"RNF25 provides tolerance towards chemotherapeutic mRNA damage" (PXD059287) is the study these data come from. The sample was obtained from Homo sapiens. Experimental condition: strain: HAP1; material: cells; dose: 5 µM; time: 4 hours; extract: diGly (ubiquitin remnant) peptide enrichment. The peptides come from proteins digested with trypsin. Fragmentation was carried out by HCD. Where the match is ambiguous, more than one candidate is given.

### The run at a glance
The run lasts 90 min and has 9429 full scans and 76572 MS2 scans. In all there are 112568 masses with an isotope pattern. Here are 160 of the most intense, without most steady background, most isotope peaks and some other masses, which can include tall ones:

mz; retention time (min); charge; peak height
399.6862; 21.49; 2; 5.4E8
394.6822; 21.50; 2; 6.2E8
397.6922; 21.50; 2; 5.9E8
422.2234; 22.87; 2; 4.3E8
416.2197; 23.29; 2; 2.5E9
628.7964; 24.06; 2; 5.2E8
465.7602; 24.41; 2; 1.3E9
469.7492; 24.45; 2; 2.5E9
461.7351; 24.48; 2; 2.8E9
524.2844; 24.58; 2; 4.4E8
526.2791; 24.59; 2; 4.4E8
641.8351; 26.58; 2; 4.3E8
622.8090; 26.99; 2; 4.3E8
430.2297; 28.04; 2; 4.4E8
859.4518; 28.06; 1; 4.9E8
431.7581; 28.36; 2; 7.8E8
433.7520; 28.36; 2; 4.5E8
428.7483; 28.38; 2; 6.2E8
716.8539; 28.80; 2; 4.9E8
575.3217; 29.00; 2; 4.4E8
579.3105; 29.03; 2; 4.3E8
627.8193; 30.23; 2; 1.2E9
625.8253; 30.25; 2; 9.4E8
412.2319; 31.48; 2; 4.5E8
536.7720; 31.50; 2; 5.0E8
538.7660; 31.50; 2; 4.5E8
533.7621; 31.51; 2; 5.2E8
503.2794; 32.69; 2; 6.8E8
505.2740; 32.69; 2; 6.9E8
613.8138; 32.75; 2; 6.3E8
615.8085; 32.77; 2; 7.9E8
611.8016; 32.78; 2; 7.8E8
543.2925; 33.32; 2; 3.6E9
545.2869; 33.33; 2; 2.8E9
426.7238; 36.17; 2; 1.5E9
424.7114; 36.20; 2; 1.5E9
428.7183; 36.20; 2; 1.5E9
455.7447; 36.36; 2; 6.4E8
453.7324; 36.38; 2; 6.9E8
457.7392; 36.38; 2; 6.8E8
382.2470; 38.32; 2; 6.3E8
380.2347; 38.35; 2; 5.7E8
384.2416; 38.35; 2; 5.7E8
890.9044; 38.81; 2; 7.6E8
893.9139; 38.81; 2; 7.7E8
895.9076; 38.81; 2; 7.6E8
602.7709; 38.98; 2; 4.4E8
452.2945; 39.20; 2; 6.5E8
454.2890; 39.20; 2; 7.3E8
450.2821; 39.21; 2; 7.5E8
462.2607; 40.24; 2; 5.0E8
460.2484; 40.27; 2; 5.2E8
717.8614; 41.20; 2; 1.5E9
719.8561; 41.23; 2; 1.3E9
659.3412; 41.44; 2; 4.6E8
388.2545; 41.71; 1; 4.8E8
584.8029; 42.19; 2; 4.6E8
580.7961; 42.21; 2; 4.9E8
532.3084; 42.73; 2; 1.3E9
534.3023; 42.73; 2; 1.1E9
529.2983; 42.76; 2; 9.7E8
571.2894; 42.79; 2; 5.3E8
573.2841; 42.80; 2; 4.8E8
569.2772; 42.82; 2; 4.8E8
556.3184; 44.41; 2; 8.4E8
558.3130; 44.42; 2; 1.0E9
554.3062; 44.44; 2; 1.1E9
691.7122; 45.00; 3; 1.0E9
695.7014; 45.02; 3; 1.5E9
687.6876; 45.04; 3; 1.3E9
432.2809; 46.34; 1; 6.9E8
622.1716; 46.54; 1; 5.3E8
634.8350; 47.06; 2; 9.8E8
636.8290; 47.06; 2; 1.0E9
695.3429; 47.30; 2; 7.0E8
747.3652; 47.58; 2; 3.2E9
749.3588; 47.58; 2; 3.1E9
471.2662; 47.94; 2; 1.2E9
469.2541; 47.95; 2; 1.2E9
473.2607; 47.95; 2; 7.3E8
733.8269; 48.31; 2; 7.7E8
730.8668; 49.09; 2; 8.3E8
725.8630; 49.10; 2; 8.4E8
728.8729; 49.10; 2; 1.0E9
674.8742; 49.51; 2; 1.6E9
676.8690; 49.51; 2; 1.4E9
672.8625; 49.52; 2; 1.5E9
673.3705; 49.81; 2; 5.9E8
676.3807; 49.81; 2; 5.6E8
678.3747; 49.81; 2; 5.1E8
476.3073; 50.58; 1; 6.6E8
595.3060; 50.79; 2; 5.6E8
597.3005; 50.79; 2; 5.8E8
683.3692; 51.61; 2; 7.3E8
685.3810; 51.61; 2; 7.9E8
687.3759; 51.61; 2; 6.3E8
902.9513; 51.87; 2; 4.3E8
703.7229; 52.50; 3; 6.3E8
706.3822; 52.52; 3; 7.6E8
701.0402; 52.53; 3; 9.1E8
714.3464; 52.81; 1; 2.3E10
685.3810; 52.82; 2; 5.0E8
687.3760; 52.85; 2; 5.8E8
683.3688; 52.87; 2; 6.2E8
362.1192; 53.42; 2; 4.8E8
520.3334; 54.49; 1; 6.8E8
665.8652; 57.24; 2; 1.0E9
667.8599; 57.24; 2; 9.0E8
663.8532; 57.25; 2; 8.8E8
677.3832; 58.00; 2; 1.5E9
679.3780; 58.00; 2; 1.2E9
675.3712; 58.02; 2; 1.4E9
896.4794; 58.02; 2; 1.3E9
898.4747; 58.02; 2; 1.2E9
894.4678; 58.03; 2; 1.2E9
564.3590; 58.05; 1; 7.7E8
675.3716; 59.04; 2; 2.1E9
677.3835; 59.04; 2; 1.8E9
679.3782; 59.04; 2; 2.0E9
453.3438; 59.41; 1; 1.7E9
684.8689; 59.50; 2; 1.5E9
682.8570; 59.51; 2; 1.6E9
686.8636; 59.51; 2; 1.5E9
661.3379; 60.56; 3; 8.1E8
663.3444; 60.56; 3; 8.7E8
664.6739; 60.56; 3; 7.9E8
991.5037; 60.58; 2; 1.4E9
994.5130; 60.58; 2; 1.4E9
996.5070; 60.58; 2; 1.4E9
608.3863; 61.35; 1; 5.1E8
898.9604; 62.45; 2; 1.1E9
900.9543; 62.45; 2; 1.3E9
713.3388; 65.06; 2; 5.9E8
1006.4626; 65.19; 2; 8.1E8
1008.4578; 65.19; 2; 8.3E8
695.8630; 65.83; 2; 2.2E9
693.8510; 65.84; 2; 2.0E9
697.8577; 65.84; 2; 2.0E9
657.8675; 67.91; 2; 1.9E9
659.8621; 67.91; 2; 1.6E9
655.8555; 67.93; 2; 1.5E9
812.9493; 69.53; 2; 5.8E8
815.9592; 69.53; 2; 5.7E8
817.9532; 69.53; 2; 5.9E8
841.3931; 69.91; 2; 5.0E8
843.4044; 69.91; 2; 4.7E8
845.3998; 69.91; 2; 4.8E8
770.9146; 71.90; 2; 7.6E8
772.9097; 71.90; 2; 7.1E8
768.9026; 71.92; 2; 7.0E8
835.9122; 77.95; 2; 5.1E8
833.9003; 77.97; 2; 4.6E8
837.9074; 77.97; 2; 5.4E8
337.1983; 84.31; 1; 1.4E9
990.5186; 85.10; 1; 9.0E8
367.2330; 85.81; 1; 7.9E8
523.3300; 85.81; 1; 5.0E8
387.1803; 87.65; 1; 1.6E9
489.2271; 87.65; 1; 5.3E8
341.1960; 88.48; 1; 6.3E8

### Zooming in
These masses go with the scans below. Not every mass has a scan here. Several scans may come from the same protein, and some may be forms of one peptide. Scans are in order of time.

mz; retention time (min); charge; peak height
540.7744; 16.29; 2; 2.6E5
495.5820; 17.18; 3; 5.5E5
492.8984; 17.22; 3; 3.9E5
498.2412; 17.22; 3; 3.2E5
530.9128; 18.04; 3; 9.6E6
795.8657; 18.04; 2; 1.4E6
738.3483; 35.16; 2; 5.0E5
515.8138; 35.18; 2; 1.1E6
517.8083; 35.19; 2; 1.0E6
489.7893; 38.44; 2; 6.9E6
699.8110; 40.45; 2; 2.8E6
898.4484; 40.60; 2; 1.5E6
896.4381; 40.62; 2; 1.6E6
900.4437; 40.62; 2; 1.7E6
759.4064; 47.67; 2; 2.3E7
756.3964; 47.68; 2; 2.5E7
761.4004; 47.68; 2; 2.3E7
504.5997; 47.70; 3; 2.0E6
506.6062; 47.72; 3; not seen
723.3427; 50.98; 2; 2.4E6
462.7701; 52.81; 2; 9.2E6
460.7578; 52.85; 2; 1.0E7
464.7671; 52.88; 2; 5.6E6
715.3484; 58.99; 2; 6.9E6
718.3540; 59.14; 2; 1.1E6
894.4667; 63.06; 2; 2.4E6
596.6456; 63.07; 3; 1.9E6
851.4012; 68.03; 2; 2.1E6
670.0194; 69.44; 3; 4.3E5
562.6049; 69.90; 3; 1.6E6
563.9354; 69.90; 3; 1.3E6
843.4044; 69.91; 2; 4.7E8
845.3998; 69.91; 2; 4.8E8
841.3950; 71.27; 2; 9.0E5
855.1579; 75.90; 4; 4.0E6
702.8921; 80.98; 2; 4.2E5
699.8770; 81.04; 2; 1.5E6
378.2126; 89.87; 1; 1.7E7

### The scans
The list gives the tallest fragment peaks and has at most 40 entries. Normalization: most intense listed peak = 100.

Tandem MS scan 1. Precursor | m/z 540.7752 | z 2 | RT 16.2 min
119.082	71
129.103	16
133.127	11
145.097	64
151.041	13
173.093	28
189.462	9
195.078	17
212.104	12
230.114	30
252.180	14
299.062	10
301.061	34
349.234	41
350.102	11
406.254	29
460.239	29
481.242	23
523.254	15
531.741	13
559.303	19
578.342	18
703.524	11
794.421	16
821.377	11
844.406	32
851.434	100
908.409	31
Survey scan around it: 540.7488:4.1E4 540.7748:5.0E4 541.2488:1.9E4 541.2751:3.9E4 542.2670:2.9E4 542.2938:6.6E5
Fragment matches: 252.180 [y2 +PK[+8.0142]]; 349.234 [y3 +P]; 406.254 [y4 +G]; 578.342 [y6 +TA]; 794.421 [y8 +SE]; 851.434 [y9 +G]; 230.114 [b2 +TQ]; 481.242 [y10-H2O++]; 212.104 [b2-H2O]; 908.409 [b10-H2O]; 145.097 [int(TA-CO)]; 173.093 [int(TA)]
Likeliest peptide: TQGSETAGPPK[+8.0142] (secure, 99%)

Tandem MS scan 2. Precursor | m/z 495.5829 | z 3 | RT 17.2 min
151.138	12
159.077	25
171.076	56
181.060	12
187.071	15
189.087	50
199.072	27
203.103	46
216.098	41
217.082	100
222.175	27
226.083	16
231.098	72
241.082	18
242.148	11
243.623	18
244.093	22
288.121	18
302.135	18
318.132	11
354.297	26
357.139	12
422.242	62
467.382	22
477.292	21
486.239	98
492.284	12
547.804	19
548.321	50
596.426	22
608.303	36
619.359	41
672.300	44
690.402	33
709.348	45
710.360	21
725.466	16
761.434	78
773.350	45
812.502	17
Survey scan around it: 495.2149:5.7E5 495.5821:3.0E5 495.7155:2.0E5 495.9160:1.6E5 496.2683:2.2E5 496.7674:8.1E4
Fragment matches: 151.138 [y1 +K[+4.0251]]; 222.175 [y2 +A]; 354.297 [y3 +K[+4.0251]]; 467.382 [y4 +I]; 596.426 [y5 +E]; 725.466 [y6 +E]; 812.502 [y7 +S]; 492.284 [y9++ +GN]; 244.093 [b2 +NE]; 547.804 [y10-H2O++]; 226.083 [b2-H2O]; 216.098 [a2]
Likeliest peptide: NEEEGNSEEIK[+4.0251]AK[+4.0251] (secure, 99%)

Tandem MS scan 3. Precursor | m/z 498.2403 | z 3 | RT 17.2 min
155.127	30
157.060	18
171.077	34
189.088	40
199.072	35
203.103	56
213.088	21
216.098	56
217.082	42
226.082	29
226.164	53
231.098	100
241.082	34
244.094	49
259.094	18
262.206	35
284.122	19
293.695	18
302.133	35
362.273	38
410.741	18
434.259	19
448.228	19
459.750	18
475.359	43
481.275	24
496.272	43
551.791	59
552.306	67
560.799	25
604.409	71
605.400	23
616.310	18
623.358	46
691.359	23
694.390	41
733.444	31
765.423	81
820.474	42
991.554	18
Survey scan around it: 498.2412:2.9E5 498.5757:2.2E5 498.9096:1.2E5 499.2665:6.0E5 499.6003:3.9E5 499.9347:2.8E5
Compared with scan 2, this peptide measures about 7.97 Da heavier. Recurring here: scan 2's b2. Shifted by that mass: scan 2's y3 to 362.273, y4 to 475.359, y5 to 604.409, y6 to 733.444, y7 to 820.474.
Fragment matches: 155.127 [y1 +K[+8.0142]]; 226.164 [y2 +A]; 362.273 [y3 +K[+8.0142]]; 475.359 [y4 +I]; 604.409 [y5 +E]; 733.444 [y6 +E]; 820.474 [y7 +S]; 410.741 [y7++]; 991.554 [y9 +GN]; 496.272 [y9++]; 560.799 [y10++ +E]; 244.094 [b2 +NE]; 293.695 [y5-H2O++]; 551.791 [y10-H2O++]; 616.310 [y11-H2O++]; 226.082 [b2-H2O]; 216.098 [a2]; 189.088 [int(SE-CO)]; 199.072 [int(SE-H2O)]; 217.082 [int(SE)]; 231.098 [int(EE-CO)]; 241.082 [int(EE-H2O)]; 259.094 [int(EE)]
Likeliest peptide: NEEEGNSEEIK[+8.0142]AK[+8.0142] (secure, 99%)

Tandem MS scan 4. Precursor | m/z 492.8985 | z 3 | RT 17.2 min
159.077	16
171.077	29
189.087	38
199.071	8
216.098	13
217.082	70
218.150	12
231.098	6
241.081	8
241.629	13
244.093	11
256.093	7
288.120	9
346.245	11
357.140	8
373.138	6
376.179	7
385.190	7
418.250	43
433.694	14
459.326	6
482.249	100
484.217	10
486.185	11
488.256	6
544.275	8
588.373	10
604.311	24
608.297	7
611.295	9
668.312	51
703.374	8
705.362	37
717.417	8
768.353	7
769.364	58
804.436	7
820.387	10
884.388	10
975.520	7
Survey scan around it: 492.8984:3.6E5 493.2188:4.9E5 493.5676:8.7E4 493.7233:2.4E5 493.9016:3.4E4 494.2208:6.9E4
Compared with scan 2, the neutral mass is about 8.05 Da lighter. The peaks in common include that scan's b2. Shifted by that mass: scan 2's y3 to 346.245, y4 to 459.326, y5 to 588.373, y6 to 717.417, y7 to 804.436.
Fragment matches: 218.150 [y2 +AK]; 346.245 [y3 +K]; 459.326 [y4 +I]; 588.373 [y5 +E]; 717.417 [y6 +E]; 804.436 [y7 +S]; 975.520 [y9 +GN]; 488.256 [y9++]; 244.093 [b2 +NE]; 373.138 [b3 +E]; 544.275 [y10-NH3++]; 608.297 [y11-H2O++]; 216.098 [a2]
Likeliest peptide: NEEEGNSEEIKAK (secure, 99%)

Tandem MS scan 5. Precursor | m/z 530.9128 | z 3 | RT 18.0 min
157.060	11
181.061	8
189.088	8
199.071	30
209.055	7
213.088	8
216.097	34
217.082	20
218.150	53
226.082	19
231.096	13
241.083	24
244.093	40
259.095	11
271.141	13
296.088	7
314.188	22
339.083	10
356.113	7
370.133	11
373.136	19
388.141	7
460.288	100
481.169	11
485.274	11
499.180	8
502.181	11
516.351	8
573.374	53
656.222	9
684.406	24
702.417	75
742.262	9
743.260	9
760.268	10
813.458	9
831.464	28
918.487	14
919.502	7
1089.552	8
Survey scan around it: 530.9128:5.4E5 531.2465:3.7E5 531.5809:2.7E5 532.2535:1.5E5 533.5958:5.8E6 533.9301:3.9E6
Against scan 4, the neutral mass is about 114.04 Da heavier. Shared peaks include scan 4's b2, b3 and y2. Shifted by that mass: that scan's y3 to 460.288, y4 to 573.374, y5 to 702.417, y6 to 831.464, y7 to 918.487.
Fragment matches: 218.150 [y2 +AK]; 460.288 [y3 +K[+114.0429]]; 573.374 [y4 +I]; 702.417 [y5 +E]; 831.464 [y6 +E]; 918.487 [y7 +S]; 1089.552 [y9 +GN]; 244.093 [b2 +NE]; 373.136 [b3 +E]; 502.181 [b4 +E]; 760.268 [b7 +GNS]; 684.406 [y5-H2O]; 813.458 [y6-H2O]; 226.082 [b2-H2O]; 356.113 [b3-NH3]; 656.222 [b6-NH3]; 742.262 [b7-H2O]; 216.097 [a2]; 189.088 [int(SE-CO)]; 199.071 [int(SE-H2O)]; 217.082 [int(SE)]; 231.096 [int(EE-CO)]; 241.083 [int(EE-H2O)]; 259.095 [int(EE)]; 485.274 [int(EIK[+114.0429])]
Likeliest peptide: NEEEGNSEEIK[+114.0429]AK (secure, 99%)

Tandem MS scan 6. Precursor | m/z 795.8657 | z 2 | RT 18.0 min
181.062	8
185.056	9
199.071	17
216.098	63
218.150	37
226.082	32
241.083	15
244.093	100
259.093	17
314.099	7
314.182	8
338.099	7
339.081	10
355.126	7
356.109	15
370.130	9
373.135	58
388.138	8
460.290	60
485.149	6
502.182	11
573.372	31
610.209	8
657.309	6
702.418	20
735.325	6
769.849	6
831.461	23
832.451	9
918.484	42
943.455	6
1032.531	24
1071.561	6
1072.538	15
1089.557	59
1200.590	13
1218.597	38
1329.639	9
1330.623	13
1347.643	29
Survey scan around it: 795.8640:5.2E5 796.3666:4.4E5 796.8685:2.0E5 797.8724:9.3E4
The same neutral mass as scan 5, at another charge and at about the same time. Recurring here: scan 5's b4, y2, y3, y4, y5, y6, y7 and y9.
Fragment matches: 218.150 [y2 +AK]; 460.290 [y3 +K[+114.0429]]; 573.372 [y4 +I]; 702.418 [y5 +E]; 831.461 [y6 +E]; 918.484 [y7 +S]; 1032.531 [y8 +N]; 1089.557 [y9 +G]; 1218.597 [y10 +E]; 1347.643 [y11 +E]; 244.093 [b2 +NE]; 373.135 [b3 +E]; 502.182 [b4 +E]; 1071.561 [y9-H2O]; 1072.538 [y9-NH3]; 1200.590 [y10-H2O]; 1329.639 [y11-H2O]; 1330.623 [y11-NH3]; 226.082 [b2-H2O]; 355.126 [b3-H2O]; 356.109 [b3-NH3]; 485.149 [b4-NH3]; 216.098 [a2]; 241.083 [int(EE-H2O)]; 259.093 [int(EE)]; 314.182 [int(K[+114.0429]A)]; 388.138 [int(EEE)]
Likeliest peptide: NEEEGNSEEIK[+114.0429]AK (probable, 95%)

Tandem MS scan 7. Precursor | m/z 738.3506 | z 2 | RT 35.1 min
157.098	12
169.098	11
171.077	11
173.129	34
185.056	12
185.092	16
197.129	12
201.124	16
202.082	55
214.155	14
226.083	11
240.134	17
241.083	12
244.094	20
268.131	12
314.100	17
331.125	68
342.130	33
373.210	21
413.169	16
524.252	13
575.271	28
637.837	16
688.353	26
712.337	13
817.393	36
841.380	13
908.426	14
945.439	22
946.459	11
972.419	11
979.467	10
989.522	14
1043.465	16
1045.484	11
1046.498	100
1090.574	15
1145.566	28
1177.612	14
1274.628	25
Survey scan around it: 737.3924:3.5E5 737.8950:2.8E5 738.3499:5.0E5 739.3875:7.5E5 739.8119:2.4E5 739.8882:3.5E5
Fragment matches: 373.210 [y3 +STR[+10.0083]]; 575.271 [y5 +SD]; 688.353 [y6 +I]; 817.393 [y7 +E]; 945.439 [y8 +Q]; 1046.498 [y9 +T]; 1145.566 [y10 +V]; 1274.628 [y11 +E]; 202.082 [b2 +SN]; 331.125 [b3 +E]; 185.056 [b2-NH3]; 314.100 [b3-NH3]; 413.169 [b4-NH3]; 173.129 [int(VT-CO)]; 201.124 [int(VT)]; 226.083 [int(NE-H2O)]; 244.094 [int(NE)]
Likeliest peptide: SNEVTQEISDSTR[+10.0083] (secure, 99%)

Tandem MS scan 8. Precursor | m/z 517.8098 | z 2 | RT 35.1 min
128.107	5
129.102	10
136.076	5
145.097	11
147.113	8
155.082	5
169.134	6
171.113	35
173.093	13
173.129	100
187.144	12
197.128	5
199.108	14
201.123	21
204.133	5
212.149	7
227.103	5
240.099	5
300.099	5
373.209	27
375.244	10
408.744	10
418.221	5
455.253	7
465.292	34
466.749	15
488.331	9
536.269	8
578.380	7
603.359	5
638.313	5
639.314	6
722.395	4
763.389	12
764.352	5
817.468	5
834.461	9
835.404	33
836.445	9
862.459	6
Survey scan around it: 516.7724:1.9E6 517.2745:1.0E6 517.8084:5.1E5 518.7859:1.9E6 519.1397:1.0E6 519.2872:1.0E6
Fragment matches: 212.149 [y2 +GK[+8.0142]]; 465.292 [y5 +PGV]; 578.380 [y6 +I]; 201.123 [b2 +TV]; 817.468 [y8-NH3]; 173.129 [a2]
Likeliest peptide: TVQQIPGVGK[+8.0142] (uncertain, 60%)

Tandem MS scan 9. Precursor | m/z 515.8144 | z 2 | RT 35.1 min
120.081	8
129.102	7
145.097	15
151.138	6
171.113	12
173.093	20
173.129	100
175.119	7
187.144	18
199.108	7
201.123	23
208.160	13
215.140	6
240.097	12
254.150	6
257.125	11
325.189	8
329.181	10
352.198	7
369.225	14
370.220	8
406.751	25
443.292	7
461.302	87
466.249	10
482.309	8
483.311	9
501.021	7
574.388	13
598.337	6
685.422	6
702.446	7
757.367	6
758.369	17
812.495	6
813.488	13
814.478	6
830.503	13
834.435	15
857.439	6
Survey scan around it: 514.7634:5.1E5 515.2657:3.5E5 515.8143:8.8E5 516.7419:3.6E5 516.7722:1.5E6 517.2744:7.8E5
Fragment matches: 151.138 [y1 +K[+4.0251]]; 208.160 [y2 +G]; 461.302 [y5 +PGV]; 574.388 [y6 +I]; 702.446 [y7 +Q]; 830.503 [y8 +Q]; 201.123 [b2 +TV]; 329.181 [b3 +Q]; 685.422 [y7-NH3]; 173.129 [a2]; 254.150 [int(PGV)]; 257.125 [int(QQ)]
Likeliest peptide: TVQQIPGVGK[+4.0251] (secure, 99%)

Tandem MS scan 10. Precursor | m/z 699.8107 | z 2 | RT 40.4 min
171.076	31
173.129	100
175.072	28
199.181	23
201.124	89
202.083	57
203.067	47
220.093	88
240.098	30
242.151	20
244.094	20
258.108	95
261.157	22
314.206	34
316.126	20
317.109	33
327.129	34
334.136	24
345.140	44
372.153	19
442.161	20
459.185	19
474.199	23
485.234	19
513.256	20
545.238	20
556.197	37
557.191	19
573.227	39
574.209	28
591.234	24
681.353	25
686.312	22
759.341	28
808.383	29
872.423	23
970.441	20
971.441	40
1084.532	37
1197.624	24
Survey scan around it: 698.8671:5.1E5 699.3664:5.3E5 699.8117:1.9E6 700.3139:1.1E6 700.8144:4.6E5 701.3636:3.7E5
Fragment matches: 220.093 [y2 +SN]; 334.136 [y3 +N]; 591.234 [y5 +QE]; 175.072 [b2 +SS]; 808.383 [b8]; 202.083 [y2-H2O]; 203.067 [y2-NH3]; 316.126 [y3-H2O]; 317.109 [y3-NH3]; 573.227 [y5-H2O]; 574.209 [y5-NH3]; 686.312 [y6-H2O]; 258.108 [b3-H2O]; 345.140 [b4-H2O]; 242.151 [int(IQ)]; 244.094 [int(EN)]; 372.153 [int(QEN)]; 459.185 [int(QENS)]; 485.234 [int(NIQE)]
Likeliest peptide: SSTSFANIQENSN (probable, 90%)

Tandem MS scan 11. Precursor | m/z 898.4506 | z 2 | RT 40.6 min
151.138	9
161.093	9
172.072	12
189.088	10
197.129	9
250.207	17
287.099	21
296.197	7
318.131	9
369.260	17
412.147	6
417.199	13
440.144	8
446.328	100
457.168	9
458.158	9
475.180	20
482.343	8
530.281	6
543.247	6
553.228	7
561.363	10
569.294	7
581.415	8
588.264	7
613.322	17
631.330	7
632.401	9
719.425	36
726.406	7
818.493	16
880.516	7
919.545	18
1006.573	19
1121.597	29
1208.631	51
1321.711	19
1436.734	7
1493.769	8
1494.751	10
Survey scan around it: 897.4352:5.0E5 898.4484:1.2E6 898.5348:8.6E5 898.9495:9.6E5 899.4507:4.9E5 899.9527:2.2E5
Fragment matches: 151.138 [y1 +K[+4.0251]]; 250.207 [y2 +V]; 446.328 [y4 +PV]; 719.425 [y7 +SAD]; 818.493 [y8 +V]; 919.545 [y9 +T]; 1006.573 [y10 +S]; 1121.597 [y11 +D]; 1208.631 [y12 +S]; 1321.711 [y13 +L]; 1436.734 [y14 +D]; 1493.769 [y15 +G]; 189.088 [b2 +TS]; 475.180 [b5 +NGD]; 588.264 [b6 +L]; 457.168 [b5-H2O]; 458.158 [b5-NH3]; 161.093 [a2]; 172.072 [int(NG)]; 197.129 [int(PV)]; 287.099 [int(NGD)]; 296.197 [int(PVV)]
Likeliest peptide: TSNGDLSDSTVSADPVVK[+4.0251] (secure, 99%)

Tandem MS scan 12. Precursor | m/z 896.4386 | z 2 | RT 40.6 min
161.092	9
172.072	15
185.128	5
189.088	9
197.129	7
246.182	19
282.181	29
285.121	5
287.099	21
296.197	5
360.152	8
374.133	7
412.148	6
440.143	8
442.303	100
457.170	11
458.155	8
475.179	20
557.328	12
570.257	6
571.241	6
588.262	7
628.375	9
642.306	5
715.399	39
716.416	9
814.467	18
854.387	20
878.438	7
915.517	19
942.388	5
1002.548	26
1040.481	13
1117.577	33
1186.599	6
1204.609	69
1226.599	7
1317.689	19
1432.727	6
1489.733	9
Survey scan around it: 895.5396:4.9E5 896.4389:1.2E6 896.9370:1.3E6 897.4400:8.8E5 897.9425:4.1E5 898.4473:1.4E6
Relative to scan 11, the neutral mass is about 4.02 Da lighter. Shared peaks include scan 11's b2, b5 and b6. Moved by the same mass: scan 11's y2 to 246.182, y4 to 442.303, y7 to 715.399, y8 to 814.467, y9 to 915.517.
Fragment matches: 246.182 [y2 +VK]; 442.303 [y4 +PV]; 557.328 [y5 +D]; 715.399 [y7 +SA]; 814.467 [y8 +V]; 915.517 [y9 +T]; 1002.548 [y10 +S]; 1117.577 [y11 +D]; 1204.609 [y12 +S]; 1317.689 [y13 +L]; 1432.727 [y14 +D]; 1489.733 [y15 +G]; 189.088 [b2 +TS]; 360.152 [b4 +NG]; 475.179 [b5 +D]; 588.262 [b6 +L]; 1186.599 [y12-H2O]; 285.121 [b3-H2O]; 457.170 [b5-H2O]; 458.155 [b5-NH3]; 570.257 [b6-H2O]; 571.241 [b6-NH3]; 161.092 [a2]; 172.072 [int(NG)]; 197.129 [int(PV)]; 287.099 [int(NGD)]; 296.197 [int(PVV)]; 374.133 [int(SNGD)]
Likeliest peptide: TSNGDLSDSTVSADPVVK (secure, 99%)

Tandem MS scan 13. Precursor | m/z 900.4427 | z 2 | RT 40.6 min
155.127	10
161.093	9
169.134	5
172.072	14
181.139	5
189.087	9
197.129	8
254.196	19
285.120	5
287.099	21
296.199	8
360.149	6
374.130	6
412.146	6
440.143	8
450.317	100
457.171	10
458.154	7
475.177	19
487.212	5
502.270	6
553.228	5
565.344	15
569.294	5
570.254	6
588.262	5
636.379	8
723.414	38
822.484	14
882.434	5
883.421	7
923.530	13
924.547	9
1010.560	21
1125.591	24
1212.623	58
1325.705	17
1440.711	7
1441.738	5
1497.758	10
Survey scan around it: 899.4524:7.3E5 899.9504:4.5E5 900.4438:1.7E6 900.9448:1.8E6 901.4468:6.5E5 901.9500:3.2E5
Relative to scan 12, this peptide measures about 8.01 Da heavier. Recurring here: that scan's b2, b4, b5 and b6. Moved by the same mass: that scan's y2 to 254.196, y4 to 450.317, y5 to 565.344, y7 to 723.414, y8 to 822.484.
Fragment matches: 155.127 [y1 +K[+8.0142]]; 254.196 [y2 +V]; 450.317 [y4 +PV]; 565.344 [y5 +D]; 636.379 [y6 +A]; 723.414 [y7 +S]; 822.484 [y8 +V]; 923.530 [y9 +T]; 1010.560 [y10 +S]; 1125.591 [y11 +D]; 1212.623 [y12 +S]; 1325.705 [y13 +L]; 1497.758 [y15 +GD]; 189.087 [b2 +TS]; 360.149 [b4 +NG]; 475.177 [b5 +D]; 588.262 [b6 +L]; 285.120 [b3-H2O]; 457.171 [b5-H2O]; 458.154 [b5-NH3]; 570.254 [b6-H2O]; 161.093 [a2]; 169.134 [int(PV-CO)]; 172.072 [int(NG)]; 197.129 [int(PV)]; 287.099 [int(NGD)]; 296.199 [int(PVV)]; 374.130 [int(SNGD)]
Likeliest peptide: TSNGDLSDSTVSADPVVK[+8.0142] (secure, 99%)

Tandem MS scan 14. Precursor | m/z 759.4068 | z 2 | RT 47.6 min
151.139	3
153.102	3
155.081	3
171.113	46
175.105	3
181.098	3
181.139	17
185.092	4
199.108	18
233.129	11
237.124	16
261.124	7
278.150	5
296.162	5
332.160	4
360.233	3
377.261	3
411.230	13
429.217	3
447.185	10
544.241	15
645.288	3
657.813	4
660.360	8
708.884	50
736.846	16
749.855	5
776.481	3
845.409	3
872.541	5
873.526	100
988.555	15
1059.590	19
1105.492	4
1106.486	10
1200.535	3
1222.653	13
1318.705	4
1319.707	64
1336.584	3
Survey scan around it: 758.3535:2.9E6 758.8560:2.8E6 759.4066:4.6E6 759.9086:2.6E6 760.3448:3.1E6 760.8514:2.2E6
Fragment matches: 181.139 [y1 +R[+6.0201]]; 377.261 [y3 +PV]; 776.481 [y7]; 873.526 [y8 +P]; 988.555 [y9 +D]; 1059.590 [y10 +A]; 1222.653 [y11 +Y]; 1319.707 [y12 +P]; 660.360 [y12++]; 708.884 [y13++ +P]; 199.108 [b2 +TP]; 296.162 [b3 +P]; 645.288 [b6 +YAD]; 360.233 [y3-NH3]; 181.098 [b2-H2O]; 278.150 [b3-H2O]; 171.113 [a2]; 185.092 [int(PS)]; 233.129 [int(PY-CO)]; 261.124 [int(PY)]; 332.160 [int(PYA)]; 429.217 [int(PPYA)]; 447.185 [int(PYAD)]; 544.241 [int(PPYAD)]
Likeliest peptide: TPPYADPSLQAPVR[+6.0201] (secure, 99%)

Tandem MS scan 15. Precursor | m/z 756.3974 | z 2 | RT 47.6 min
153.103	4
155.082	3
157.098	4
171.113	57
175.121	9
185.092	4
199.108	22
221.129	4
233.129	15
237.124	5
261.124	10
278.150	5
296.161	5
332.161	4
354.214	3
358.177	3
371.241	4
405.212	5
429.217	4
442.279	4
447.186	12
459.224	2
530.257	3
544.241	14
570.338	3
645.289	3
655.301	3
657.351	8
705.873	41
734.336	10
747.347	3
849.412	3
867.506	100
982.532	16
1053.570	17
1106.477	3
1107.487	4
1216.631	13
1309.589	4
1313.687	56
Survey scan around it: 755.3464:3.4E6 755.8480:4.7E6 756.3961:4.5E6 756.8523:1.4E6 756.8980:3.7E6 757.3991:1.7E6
Relative to scan 14, the neutral mass is about 6.02 Da lighter. Recurring here: that scan's b2, b3 and b6. Shifted by that mass: that scan's y1 to 175.121, y3 to 371.241, y8 to 867.506, y9 to 982.532, y10 to 1053.570.
Fragment matches: 175.121 [y1 +R]; 371.241 [y3 +PV]; 442.279 [y4 +A]; 570.338 [y5 +Q]; 867.506 [y8 +PSL]; 982.532 [y9 +D]; 1053.570 [y10 +A]; 1216.631 [y11 +Y]; 1313.687 [y12 +P]; 657.351 [y12++]; 705.873 [y13++ +P]; 199.108 [b2 +TP]; 296.161 [b3 +P]; 459.224 [b4 +Y]; 530.257 [b5 +A]; 645.289 [b6 +D]; 354.214 [y3-NH3]; 278.150 [b3-H2O]; 171.113 [a2]; 157.098 [int(PS-CO)]; 185.092 [int(PS)]; 233.129 [int(PY-CO)]; 261.124 [int(PY)]; 332.161 [int(PYA)]; 358.177 [int(PPY)]; 429.217 [int(PPYA)]; 447.186 [int(PYAD)]; 544.241 [int(PPYAD)]
Likeliest peptide: TPPYADPSLQAPVR (secure, 99%)

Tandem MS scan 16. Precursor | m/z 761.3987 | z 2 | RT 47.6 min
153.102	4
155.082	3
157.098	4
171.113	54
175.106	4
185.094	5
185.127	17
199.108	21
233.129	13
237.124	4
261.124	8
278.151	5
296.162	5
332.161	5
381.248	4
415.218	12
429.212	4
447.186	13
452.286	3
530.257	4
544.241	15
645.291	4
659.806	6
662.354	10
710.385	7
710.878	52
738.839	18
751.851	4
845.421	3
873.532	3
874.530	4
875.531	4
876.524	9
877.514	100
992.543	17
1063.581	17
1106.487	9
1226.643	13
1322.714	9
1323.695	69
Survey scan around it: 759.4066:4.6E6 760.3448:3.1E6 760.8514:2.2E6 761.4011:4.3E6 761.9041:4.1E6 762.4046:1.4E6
Relative to scan 15, the neutral mass is about 10.00 Da heavier. Shared peaks include scan 15's b2, b3, b5 and b6. Shifted by that mass: that scan's y1 to 185.127, y3 to 381.248, y4 to 452.286, y8 to 877.514, y9 to 992.543.
Fragment matches: 185.127 [y1 +R[+10.0083]]; 381.248 [y3 +PV]; 452.286 [y4 +A]; 877.514 [y8]; 992.543 [y9 +D]; 1063.581 [y10 +A]; 1226.643 [y11 +Y]; 1323.695 [y12 +P]; 662.354 [y12++]; 710.878 [y13++ +P]; 199.108 [b2 +TP]; 296.162 [b3 +P]; 530.257 [b5 +YA]; 645.291 [b6 +D]; 278.151 [b3-H2O]; 171.113 [a2]; 157.098 [int(PS-CO)]; 185.094 [int(PS)]; 233.129 [int(PY-CO)]; 261.124 [int(PY)]; 332.161 [int(PYA)]; 429.212 [int(PPYA)]; 447.186 [int(PYAD)]; 544.241 [int(PPYAD)]
Likeliest peptide: TPPYADPSLQAPVR[+10.0083] (secure, 99%)

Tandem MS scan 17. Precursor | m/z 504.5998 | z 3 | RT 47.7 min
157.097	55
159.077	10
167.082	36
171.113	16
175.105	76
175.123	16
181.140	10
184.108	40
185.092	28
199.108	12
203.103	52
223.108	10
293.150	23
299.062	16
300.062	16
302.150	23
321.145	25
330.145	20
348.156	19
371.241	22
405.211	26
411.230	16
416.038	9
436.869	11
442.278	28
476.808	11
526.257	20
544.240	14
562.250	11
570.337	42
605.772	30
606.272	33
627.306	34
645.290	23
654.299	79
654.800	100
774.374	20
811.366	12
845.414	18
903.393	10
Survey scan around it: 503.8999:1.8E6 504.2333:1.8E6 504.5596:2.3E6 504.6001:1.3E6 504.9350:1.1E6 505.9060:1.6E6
The same neutral mass as scan 15, at another charge and at about the same time. The peaks in common include that scan's b2, b6, y3, y4 and y5.
Fragment matches: 371.241 [y3 +PVR]; 442.278 [y4 +A]; 570.337 [y5 +Q]; 199.108 [b2 +TP]; 645.290 [b6]; 811.366 [b8-H2O]; 171.113 [a2]
Likeliest peptide: TPPYADPSLQAPVR (probable, 90%)

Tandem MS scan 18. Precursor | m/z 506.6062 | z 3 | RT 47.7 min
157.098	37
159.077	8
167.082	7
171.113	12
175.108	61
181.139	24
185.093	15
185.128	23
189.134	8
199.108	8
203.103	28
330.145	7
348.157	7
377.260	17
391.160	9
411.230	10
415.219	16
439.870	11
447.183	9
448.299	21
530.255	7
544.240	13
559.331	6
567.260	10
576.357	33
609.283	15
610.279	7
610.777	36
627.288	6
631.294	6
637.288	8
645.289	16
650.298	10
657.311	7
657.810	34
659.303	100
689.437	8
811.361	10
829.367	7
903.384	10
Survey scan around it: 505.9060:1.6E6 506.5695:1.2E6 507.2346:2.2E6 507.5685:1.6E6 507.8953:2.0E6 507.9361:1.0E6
Same neutral mass as scan 14, at another charge and at about the same time. Recurring here: scan 14's b2, b6, y1 and y3.
Fragment matches: 181.139 [y1 +R[+6.0201]]; 377.260 [y3 +PV]; 189.134 [y3++]; 448.299 [y4 +A]; 576.357 [y5 +Q]; 689.437 [y6 +L]; 199.108 [b2 +TP]; 530.255 [b5 +PYA]; 645.289 [b6 +D]; 829.367 [b8 +PS]; 559.331 [y5-NH3]; 811.361 [b8-H2O]; 171.113 [a2]; 544.240 [int(PPYAD)]
Likeliest peptide: TPPYADPSLQAPVR[+6.0201] (secure, 99%)

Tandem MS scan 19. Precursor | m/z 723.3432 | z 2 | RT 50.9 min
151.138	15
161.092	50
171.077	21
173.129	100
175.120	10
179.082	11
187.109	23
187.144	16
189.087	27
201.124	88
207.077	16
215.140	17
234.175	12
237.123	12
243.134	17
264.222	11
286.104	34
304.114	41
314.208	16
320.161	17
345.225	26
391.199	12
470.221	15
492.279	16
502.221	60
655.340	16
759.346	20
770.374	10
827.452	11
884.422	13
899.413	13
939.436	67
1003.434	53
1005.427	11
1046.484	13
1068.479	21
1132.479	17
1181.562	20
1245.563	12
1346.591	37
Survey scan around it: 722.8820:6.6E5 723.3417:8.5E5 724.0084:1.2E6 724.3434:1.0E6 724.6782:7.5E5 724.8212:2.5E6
Fragment matches: 175.120 [y1 +R]; 345.225 [y3 +GL]; 759.346 [y6 +AC[+125.0477]D]; 1003.434 [y8 +PM[+15.9949]]; 502.221 [y8++]; 1132.479 [y9 +E]; 1245.563 [y10 +I]; 201.124 [b2 +TV]; 314.208 [b3 +I]; 939.436 [y8-CH4SO]; 470.221 [y8-CH4SO++]; 1068.479 [y9-CH4SO]; 1181.562 [y10-CH4SO]; 173.129 [a2]
Likeliest peptide: TVIEPM[+15.9949]AC[+125.0477]DGLR (probable, 90%)

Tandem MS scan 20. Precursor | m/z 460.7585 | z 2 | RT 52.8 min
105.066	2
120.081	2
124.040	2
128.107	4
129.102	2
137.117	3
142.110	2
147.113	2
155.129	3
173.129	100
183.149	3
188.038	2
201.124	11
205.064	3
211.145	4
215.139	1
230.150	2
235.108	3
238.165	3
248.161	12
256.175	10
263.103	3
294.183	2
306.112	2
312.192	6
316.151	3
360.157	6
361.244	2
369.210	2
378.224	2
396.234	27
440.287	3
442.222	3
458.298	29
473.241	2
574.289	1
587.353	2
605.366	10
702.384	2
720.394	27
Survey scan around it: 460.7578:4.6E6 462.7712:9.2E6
Fragment matches: 147.113 [y1 +K]; 248.161 [y2 +T]; 361.244 [y3 +L]; 458.298 [y4 +P]; 605.366 [y5 +F]; 720.394 [y6 +D]; 201.124 [b2 +SI]; 316.151 [b3 +D]; 129.102 [y1-H2O]; 230.150 [y2-H2O]; 440.287 [y4-H2O]; 587.353 [y5-H2O]; 294.183 [y5-H2O++]; 702.384 [y6-H2O]; 173.129 [a2]; 183.149 [int(PL-CO)]; 211.145 [int(PL)]; 215.139 [int(LT)]; 235.108 [int(DF-CO)]; 263.103 [int(DF)]; 312.192 [int(PLT)]; 360.157 [int(DFP)]; 473.241 [int(IDFP)]; 120.081 [imm(F)]
Likeliest peptide: SIDFPLTK (secure, 99%)

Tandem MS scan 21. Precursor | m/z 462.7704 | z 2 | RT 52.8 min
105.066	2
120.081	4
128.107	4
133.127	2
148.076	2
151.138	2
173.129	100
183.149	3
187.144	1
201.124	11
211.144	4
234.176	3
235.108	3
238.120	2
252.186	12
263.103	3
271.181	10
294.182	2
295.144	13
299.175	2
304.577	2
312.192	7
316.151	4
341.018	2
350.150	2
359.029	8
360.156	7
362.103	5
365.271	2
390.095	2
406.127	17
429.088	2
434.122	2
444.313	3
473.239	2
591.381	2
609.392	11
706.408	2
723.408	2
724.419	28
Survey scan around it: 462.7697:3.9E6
Relative to scan 20, this peptide measures about 4.02 Da heavier. The peaks in common include scan 20's b2 and b3. Moved by the same mass: scan 20's y1 to 151.138, y2 to 252.186, y3 to 365.271, y5 to 609.392, y6 to 724.419.
Fragment matches: 151.138 [y1 +K[+4.0251]]; 252.186 [y2 +T]; 365.271 [y3 +L]; 609.392 [y5 +FP]; 724.419 [y6 +D]; 201.124 [b2 +SI]; 316.151 [b3 +D]; 133.127 [y1-H2O]; 234.176 [y2-H2O]; 444.313 [y4-H2O]; 591.381 [y5-H2O]; 706.408 [y6-H2O]; 173.129 [a2]; 183.149 [int(PL-CO)]; 211.144 [int(PL)]; 235.108 [int(DF-CO)]; 263.103 [int(DF)]; 294.182 [int(PLT-H2O)]; 312.192 [int(PLT)]; 360.156 [int(DFP)]; 473.239 [int(IDFP)]; 120.081 [imm(F)]
Likeliest peptide: SIDFPLTK[+4.0251] (secure, 99%)

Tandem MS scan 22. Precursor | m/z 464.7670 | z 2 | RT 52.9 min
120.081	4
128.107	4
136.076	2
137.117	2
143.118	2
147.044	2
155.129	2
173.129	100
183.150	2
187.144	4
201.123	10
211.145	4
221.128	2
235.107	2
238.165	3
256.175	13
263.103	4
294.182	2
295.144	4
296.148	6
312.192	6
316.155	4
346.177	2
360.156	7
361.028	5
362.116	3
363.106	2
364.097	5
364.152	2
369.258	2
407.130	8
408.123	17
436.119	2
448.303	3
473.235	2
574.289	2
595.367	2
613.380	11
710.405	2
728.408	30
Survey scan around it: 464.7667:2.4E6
Against scan 20, the neutral mass is about 8.02 Da heavier. Recurring here: scan 20's b2 and b3. Moved by the same mass: scan 20's y1 to 155.129, y2 to 256.175, y3 to 369.258, y5 to 613.380, y6 to 728.408.
Fragment matches: 155.129 [y1 +K[+8.0142]]; 256.175 [y2 +T]; 369.258 [y3 +L]; 613.380 [y5 +FP]; 728.408 [y6 +D]; 201.123 [b2 +SI]; 316.155 [b3 +D]; 137.117 [y1-H2O]; 238.165 [y2-H2O]; 448.303 [y4-H2O]; 595.367 [y5-H2O]; 173.129 [a2]; 183.150 [int(PL-CO)]; 211.145 [int(PL)]; 235.107 [int(DF-CO)]; 263.103 [int(DF)]; 294.182 [int(PLT-H2O)]; 312.192 [int(PLT)]; 360.156 [int(DFP)]; 120.081 [imm(F)]
Likeliest peptide: SIDFPLTK[+8.0142] (secure, 99%)

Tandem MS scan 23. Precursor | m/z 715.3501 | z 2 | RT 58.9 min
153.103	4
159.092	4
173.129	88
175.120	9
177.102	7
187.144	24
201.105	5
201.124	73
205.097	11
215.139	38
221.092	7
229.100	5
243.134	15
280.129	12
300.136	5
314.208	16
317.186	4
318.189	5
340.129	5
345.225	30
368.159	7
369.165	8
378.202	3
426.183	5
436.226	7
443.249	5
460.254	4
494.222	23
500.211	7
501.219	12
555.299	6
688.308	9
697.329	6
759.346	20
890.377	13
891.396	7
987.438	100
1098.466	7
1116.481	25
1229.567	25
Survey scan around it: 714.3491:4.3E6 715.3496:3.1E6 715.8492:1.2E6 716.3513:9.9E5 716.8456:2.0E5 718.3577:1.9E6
Compared with scan 19, this peptide measures about 15.99 Da lighter. The peaks in common include scan 19's b2, b3, y1, y3 and y6. Moved by the same mass, divided by the ion's charge: scan 19's y8 to 987.438, y8++ to 494.222, y9 to 1116.481, y10 to 1229.567.
Fragment matches: 175.120 [y1 +R]; 345.225 [y3 +GL]; 460.254 [y4 +D]; 688.308 [y5 +C[+125.0477]]; 759.346 [y6 +A]; 890.377 [y7 +M]; 987.438 [y8 +P]; 494.222 [y8++]; 1116.481 [y9 +E]; 1229.567 [y10 +I]; 201.124 [b2 +TV]; 314.208 [b3 +I]; 443.249 [b4 +E]; 1098.466 [y9-H2O]; 173.129 [a2]; 201.105 [int(PM-CO)]; 215.139 [int(IE-CO)]; 229.100 [int(PM)]; 243.134 [int(IE)]; 300.136 [int(PMA)]
Likeliest peptide: TVIEPMAC[+125.0477]DGLR (probable, 90%)

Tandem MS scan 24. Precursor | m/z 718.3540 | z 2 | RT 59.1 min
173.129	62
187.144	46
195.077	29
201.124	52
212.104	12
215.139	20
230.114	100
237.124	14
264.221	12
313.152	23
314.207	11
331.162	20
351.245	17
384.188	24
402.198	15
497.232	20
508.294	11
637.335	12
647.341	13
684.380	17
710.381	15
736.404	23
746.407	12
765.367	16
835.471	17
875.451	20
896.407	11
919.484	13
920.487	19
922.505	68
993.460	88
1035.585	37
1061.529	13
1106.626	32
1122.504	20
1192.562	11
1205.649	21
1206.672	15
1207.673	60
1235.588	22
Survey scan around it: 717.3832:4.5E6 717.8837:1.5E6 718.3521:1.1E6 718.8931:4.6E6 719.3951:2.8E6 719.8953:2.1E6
Relative to scan 23, the neutral mass is about 6.01 Da heavier. Shared peaks include scan 23's b2 and b3. Moved by the same mass, divided by the ion's charge: scan 23's y6 to 765.367, y8 to 993.460, y8++ to 497.232, y9 to 1122.504, y10 to 1235.588.
Fragment matches: 351.245 [y3 +GLR[+6.0201]]; 765.367 [y6 +AC[+125.0477]D]; 896.407 [y7 +M]; 993.460 [y8 +P]; 497.232 [y8++]; 1122.504 [y9 +E]; 1235.588 [y10 +I]; 201.124 [b2 +TV]; 314.207 [b3 +I]; 173.129 [a2]
Likeliest peptide: TVIEPMAC[+125.0477]DGLR[+6.0201] (probable, 90%)

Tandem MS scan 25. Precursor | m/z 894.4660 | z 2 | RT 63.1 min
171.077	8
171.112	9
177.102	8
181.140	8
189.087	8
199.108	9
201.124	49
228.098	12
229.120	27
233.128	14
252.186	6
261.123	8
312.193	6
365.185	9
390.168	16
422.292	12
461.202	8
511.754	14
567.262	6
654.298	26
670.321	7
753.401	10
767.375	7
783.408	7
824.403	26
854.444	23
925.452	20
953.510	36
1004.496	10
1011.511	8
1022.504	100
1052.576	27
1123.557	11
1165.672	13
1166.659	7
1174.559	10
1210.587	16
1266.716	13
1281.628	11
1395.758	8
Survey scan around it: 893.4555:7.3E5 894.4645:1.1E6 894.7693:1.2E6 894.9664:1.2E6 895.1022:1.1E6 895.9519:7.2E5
Fragment matches: 252.186 [y2 +TK[+4.0251]]; 422.292 [y4 +GI]; 753.401 [y7 +SED]; 854.444 [y8 +T]; 953.510 [y9 +V]; 1052.576 [y10 +V]; 1165.672 [y11 +L]; 1266.716 [y12 +T]; 1395.758 [y13 +E]; 189.087 [b2 +ST]; 171.077 [b2-H2O]; 228.098 [b3-H2O]
Likeliest peptide: STGFETLVVTSEDGITK[+4.0251] (secure, 99%)

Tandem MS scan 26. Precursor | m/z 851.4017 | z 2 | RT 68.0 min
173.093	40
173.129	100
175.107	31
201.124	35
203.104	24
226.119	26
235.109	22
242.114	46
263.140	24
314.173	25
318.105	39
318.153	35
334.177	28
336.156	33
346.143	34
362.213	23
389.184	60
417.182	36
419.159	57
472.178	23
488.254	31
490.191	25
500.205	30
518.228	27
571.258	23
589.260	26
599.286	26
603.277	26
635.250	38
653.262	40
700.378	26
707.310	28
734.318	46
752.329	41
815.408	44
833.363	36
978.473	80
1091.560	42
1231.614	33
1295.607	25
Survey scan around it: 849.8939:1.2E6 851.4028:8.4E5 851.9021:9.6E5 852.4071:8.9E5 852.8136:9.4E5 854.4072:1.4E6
Fragment matches: 700.378 [y6]; 815.408 [y7 +D]; 978.473 [y8 +Y]; 1091.560 [y9 +I]; 1295.607 [y11 +GM[+15.9949]]; 203.104 [b2 +TT]; 1231.614 [y11-CH4SO]; 242.114 [b3-H2O]; 389.184 [b4-H2O]; 175.107 [a2]
Likeliest peptide: TTGFGM[+15.9949]IYDSLDYAK[+4.0251] (probable, 90%)

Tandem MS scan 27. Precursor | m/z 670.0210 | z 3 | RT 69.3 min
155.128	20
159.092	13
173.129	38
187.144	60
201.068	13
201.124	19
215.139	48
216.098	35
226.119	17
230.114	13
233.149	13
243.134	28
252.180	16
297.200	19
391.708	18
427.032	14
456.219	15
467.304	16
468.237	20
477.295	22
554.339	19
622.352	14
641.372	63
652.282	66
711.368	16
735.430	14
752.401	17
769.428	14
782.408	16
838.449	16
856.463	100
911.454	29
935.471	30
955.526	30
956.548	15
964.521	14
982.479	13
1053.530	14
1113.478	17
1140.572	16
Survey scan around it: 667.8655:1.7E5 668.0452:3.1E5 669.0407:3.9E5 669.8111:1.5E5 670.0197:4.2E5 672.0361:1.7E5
Fragment matches: 155.128 [y1 +K[+8.0142]]; 297.200 [y3 +AA]; 467.304 [y5 +GL]; 554.339 [y6 +S]; 641.372 [y7 +S]; 769.428 [y8 +Q]; 856.463 [y9 +S]; 955.526 [y10 +V]; 216.098 [b2 +SQ]; 711.368 [b7]; 782.408 [b8 +A]; 911.454 [b9 +E]; 982.479 [b10 +A]; 1053.530 [b11 +A]; 752.401 [y8-NH3]; 838.449 [y9-H2O]; 215.139 [int(LE-CO)]; 243.134 [int(LE)]
Likeliest peptide: SQGPLEVAEAAVSQSSGLAAK[+8.0142] (secure, 99%)

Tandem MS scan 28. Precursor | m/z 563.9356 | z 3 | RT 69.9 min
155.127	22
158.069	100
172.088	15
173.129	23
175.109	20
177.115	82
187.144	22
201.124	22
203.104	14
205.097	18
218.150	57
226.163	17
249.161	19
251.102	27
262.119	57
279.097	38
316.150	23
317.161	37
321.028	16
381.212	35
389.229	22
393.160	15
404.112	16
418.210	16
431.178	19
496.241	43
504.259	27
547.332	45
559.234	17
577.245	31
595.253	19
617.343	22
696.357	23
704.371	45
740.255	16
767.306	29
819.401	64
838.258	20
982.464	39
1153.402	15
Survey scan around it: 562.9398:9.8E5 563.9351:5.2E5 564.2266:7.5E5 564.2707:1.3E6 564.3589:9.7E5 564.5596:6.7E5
Fragment matches: 155.127 [y1 +K[+8.0142]]; 226.163 [y2 +A]; 389.229 [y3 +Y]; 504.259 [y4 +D]; 617.343 [y5 +L]; 704.371 [y6 +S]; 819.401 [y7 +D]; 982.464 [y8 +Y]; 203.104 [b2 +TT]; 595.253 [b6]; 577.245 [b6-H2O]; 175.109 [a2]; 262.119 [int(GFG)]; 316.150 [int(DSL)]; 393.160 [int(GFGM)]; 431.178 [int(DSLD)]
Likeliest peptide: TTGFGMIYDSLDYAK[+8.0142] (secure, 99%)

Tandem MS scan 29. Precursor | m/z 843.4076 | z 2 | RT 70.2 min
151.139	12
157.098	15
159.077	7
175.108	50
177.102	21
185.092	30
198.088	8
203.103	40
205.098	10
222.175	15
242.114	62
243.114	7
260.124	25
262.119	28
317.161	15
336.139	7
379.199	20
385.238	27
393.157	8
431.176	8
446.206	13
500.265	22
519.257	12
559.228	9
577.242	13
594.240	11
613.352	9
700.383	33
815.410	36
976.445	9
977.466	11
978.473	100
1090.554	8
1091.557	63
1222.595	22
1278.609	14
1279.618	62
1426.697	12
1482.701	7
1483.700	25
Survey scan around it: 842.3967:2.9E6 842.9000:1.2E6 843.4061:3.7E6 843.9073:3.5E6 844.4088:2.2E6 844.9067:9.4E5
Against scan 26, the neutral mass is about 15.99 Da lighter. The peaks in common include that scan's b2, y6, y7, y8 and y9. Moved by the same mass: that scan's y11 to 1279.618.
Fragment matches: 151.139 [y1 +K[+4.0251]]; 222.175 [y2 +A]; 385.238 [y3 +Y]; 500.265 [y4 +D]; 613.352 [y5 +L]; 700.383 [y6 +S]; 815.410 [y7 +D]; 978.473 [y8 +Y]; 1091.557 [y9 +I]; 1222.595 [y10 +M]; 1279.618 [y11 +G]; 1426.697 [y12 +F]; 1483.700 [y13 +G]; 203.103 [b2 +TT]; 260.124 [b3 +G]; 185.092 [b2-H2O]; 242.114 [b3-H2O]; 446.206 [b5-H2O]; 577.242 [b6-H2O]; 175.108 [a2]; 159.077 [int(TG)]; 177.102 [int(GF-CO)]; 205.098 [int(GF)]; 262.119 [int(GFG)]; 336.139 [int(FGM)]; 393.157 [int(GFGM)]; 431.176 [int(DSLD)]
Likeliest peptide: TTGFGMIYDSLDYAK[+4.0251] (secure, 99%)

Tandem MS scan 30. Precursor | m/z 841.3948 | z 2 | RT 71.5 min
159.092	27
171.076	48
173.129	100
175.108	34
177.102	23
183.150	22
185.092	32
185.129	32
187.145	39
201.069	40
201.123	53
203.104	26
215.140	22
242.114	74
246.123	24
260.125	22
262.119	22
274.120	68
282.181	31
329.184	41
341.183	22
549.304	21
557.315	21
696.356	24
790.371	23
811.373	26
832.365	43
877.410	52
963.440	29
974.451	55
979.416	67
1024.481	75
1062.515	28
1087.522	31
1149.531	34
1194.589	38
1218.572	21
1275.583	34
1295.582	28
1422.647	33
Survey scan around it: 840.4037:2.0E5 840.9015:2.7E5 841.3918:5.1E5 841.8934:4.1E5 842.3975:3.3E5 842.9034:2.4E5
Against scan 29, the neutral mass is about 4.03 Da lighter. Shared peaks include scan 29's b2 and b3. Moved by the same mass: scan 29's y6 to 696.356, y7 to 811.373, y8 to 974.451, y9 to 1087.522, y10 to 1218.572.
Fragment matches: 696.356 [y6]; 811.373 [y7 +D]; 974.451 [y8 +Y]; 1087.522 [y9 +I]; 1218.572 [y10 +M]; 1275.583 [y11 +G]; 1422.647 [y12 +F]; 203.104 [b2 +TT]; 260.125 [b3 +G]; 201.123 [y2-NH3]; 185.092 [b2-H2O]; 242.114 [b3-H2O]; 175.108 [a2]; 262.119 [int(GFG)]
Likeliest peptide: TTGFGMIYDSLDYAK (secure, 99%)

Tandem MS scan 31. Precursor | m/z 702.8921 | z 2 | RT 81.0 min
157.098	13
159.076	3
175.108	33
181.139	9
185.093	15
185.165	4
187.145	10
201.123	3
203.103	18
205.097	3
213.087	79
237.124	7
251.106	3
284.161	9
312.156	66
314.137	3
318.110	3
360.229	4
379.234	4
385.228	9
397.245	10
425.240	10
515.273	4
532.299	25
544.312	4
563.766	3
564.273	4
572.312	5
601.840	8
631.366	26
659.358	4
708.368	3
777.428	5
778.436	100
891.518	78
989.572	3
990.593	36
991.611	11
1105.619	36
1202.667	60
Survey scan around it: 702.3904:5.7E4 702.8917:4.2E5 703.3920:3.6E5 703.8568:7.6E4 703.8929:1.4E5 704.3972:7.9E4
Fragment matches: 181.139 [y1 +R[+6.0201]]; 385.228 [y3 +GF]; 532.299 [y4 +F]; 631.366 [y5 +V]; 778.436 [y6 +F]; 891.518 [y7 +I]; 990.593 [y8 +V]; 1105.619 [y9 +D]; 1202.667 [y10 +P]; 601.840 [y10++]; 203.103 [b2 +TT]; 515.273 [y4-NH3]; 544.312 [y9-H2O++]; 185.093 [b2-H2O]; 175.108 [a2]; 205.097 [int(FG)]; 213.087 [int(PD)]; 312.156 [int(PDV)]; 314.137 [int(TPD)]; 360.229 [int(VIF)]; 425.240 [int(PDVI)]; 572.312 [int(PDVIF)]
Likeliest peptide: TTPDVIFVFGFR[+6.0201] (probable, 90%)

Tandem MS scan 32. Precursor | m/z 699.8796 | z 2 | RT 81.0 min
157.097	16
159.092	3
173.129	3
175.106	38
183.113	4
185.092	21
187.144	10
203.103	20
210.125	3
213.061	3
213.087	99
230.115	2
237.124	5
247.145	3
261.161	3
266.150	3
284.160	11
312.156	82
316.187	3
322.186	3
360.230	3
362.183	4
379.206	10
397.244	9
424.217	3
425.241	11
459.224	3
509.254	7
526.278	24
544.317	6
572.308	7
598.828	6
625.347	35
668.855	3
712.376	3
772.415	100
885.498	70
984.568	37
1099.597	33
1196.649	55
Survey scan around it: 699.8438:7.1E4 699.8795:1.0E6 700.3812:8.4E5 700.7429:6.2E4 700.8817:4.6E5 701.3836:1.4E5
Against scan 31, the neutral mass is about 6.03 Da lighter. Recurring here: that scan's b2. Moved by the same mass: that scan's y3 to 379.206, y4 to 526.278, y5 to 625.347, y6 to 772.415, y7 to 885.498.
Fragment matches: 322.186 [y2 +FR]; 379.206 [y3 +G]; 526.278 [y4 +F]; 625.347 [y5 +V]; 772.415 [y6 +F]; 885.498 [y7 +I]; 984.568 [y8 +V]; 1099.597 [y9 +D]; 1196.649 [y10 +P]; 598.828 [y10++]; 203.103 [b2 +TT]; 362.183 [y3-NH3]; 509.254 [y4-NH3]; 185.092 [b2-H2O]; 175.106 [a2]; 213.087 [int(PD)]; 247.145 [int(FV)]; 261.161 [int(IF)]; 312.156 [int(PDV)]; 360.230 [int(VIF)]; 425.241 [int(PDVI)]; 572.308 [int(PDVIF)]
Likeliest peptide: TTPDVIFVFGFR (secure, 99%)

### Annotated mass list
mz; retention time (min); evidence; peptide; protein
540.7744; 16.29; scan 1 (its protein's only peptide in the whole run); TQGSETAGPPK[+8.0142]; SURF6 (rests on one peptide)
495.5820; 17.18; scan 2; NEEEGNSEEIK[+4.0251]AK[+4.0251]; ZMPSTE24
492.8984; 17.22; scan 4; NEEEGNSEEIKAK; ZMPSTE24
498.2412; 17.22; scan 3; NEEEGNSEEIK[+8.0142]AK[+8.0142]; ZMPSTE24
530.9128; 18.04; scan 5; NEEEGNSEEIK[+114.0429]AK; ZMPSTE24
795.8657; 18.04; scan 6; NEEEGNSEEIK[+114.0429]AK; ZMPSTE24
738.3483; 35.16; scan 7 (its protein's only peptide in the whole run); SNEVTQEISDSTR[+10.0083]; MAP4K3 (rests on one peptide)
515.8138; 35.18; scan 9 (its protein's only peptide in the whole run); TVQQIPGVGK[+4.0251]; FAAP24 (rests on one peptide)
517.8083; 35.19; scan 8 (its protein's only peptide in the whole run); TVQQIPGVGK[+8.0142] (uncertain); FAAP24, if the peptide is right (rests on one peptide)
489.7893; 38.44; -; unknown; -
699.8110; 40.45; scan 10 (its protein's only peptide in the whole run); SSTSFANIQENSN; OSTM1 (rests on one peptide)
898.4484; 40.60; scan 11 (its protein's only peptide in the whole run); TSNGDLSDSTVSADPVVK[+4.0251]; WASHC4 (rests on one peptide)
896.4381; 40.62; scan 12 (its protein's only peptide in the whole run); TSNGDLSDSTVSADPVVK; WASHC4 (rests on one peptide)
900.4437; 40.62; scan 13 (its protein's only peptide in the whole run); TSNGDLSDSTVSADPVVK[+8.0142]; WASHC4 (rests on one peptide)
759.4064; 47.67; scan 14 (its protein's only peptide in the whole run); TPPYADPSLQAPVR[+6.0201]; RELA (rests on one peptide)
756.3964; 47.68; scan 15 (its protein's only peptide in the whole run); TPPYADPSLQAPVR; RELA (rests on one peptide)
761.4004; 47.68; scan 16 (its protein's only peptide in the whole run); TPPYADPSLQAPVR[+10.0083]; RELA (rests on one peptide)
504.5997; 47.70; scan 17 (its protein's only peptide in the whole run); TPPYADPSLQAPVR; RELA (rests on one peptide)
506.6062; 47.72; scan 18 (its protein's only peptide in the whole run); TPPYADPSLQAPVR[+6.0201]; RELA (rests on one peptide)
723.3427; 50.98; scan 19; TVIEPM[+15.9949]AC[+125.0477]DGLR; ATP2B4
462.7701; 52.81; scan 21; SIDFPLTK[+4.0251]; ZMPSTE24
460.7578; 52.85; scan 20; SIDFPLTK; ZMPSTE24
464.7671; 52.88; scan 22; SIDFPLTK[+8.0142]; ZMPSTE24
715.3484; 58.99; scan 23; TVIEPMAC[+125.0477]DGLR; ATP2B4
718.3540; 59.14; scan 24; TVIEPMAC[+125.0477]DGLR[+6.0201]; ATP2B4
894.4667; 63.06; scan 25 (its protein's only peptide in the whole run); STGFETLVVTSEDGITK[+4.0251]; ECI2 (rests on one peptide)
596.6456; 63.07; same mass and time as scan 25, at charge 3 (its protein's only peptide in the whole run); STGFETLVVTSEDGITK[+4.0251]; ECI2 (rests on one peptide)
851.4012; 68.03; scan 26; TTGFGM[+15.9949]IYDSLDYAK[+4.0251]; RPS24
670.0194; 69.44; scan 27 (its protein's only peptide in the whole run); SQGPLEVAEAAVSQSSGLAAK[+8.0142]; MACROH2A2 (rests on one peptide)
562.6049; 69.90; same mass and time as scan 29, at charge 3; TTGFGMIYDSLDYAK[+4.0251]; RPS24
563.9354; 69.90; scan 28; TTGFGMIYDSLDYAK[+8.0142]; RPS24
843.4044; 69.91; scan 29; TTGFGMIYDSLDYAK[+4.0251]; RPS24
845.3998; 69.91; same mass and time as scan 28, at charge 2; TTGFGMIYDSLDYAK[+8.0142]; RPS24
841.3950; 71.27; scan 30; TTGFGMIYDSLDYAK; RPS24
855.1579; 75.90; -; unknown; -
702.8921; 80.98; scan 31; TTPDVIFVFGFR[+6.0201]; RPS24
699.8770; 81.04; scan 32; TTPDVIFVFGFR; RPS24
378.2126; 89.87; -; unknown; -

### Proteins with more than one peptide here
- Scans 2, 3, 4, 5, 6, 20, 21 and 22: 2 peptides of CAAX prenyl protease 1 homolog (ZMPSTE24, O75844). These scans cover residues 244-251 and 304-316 of its 475 residues.
- Scans 26, 28, 29, 30, 31 and 32: 2 peptides of Small ribosomal subunit protein eS24 (RPS24, P62847). These scans cover residues 50-61 and 69-83 of its 133 residues.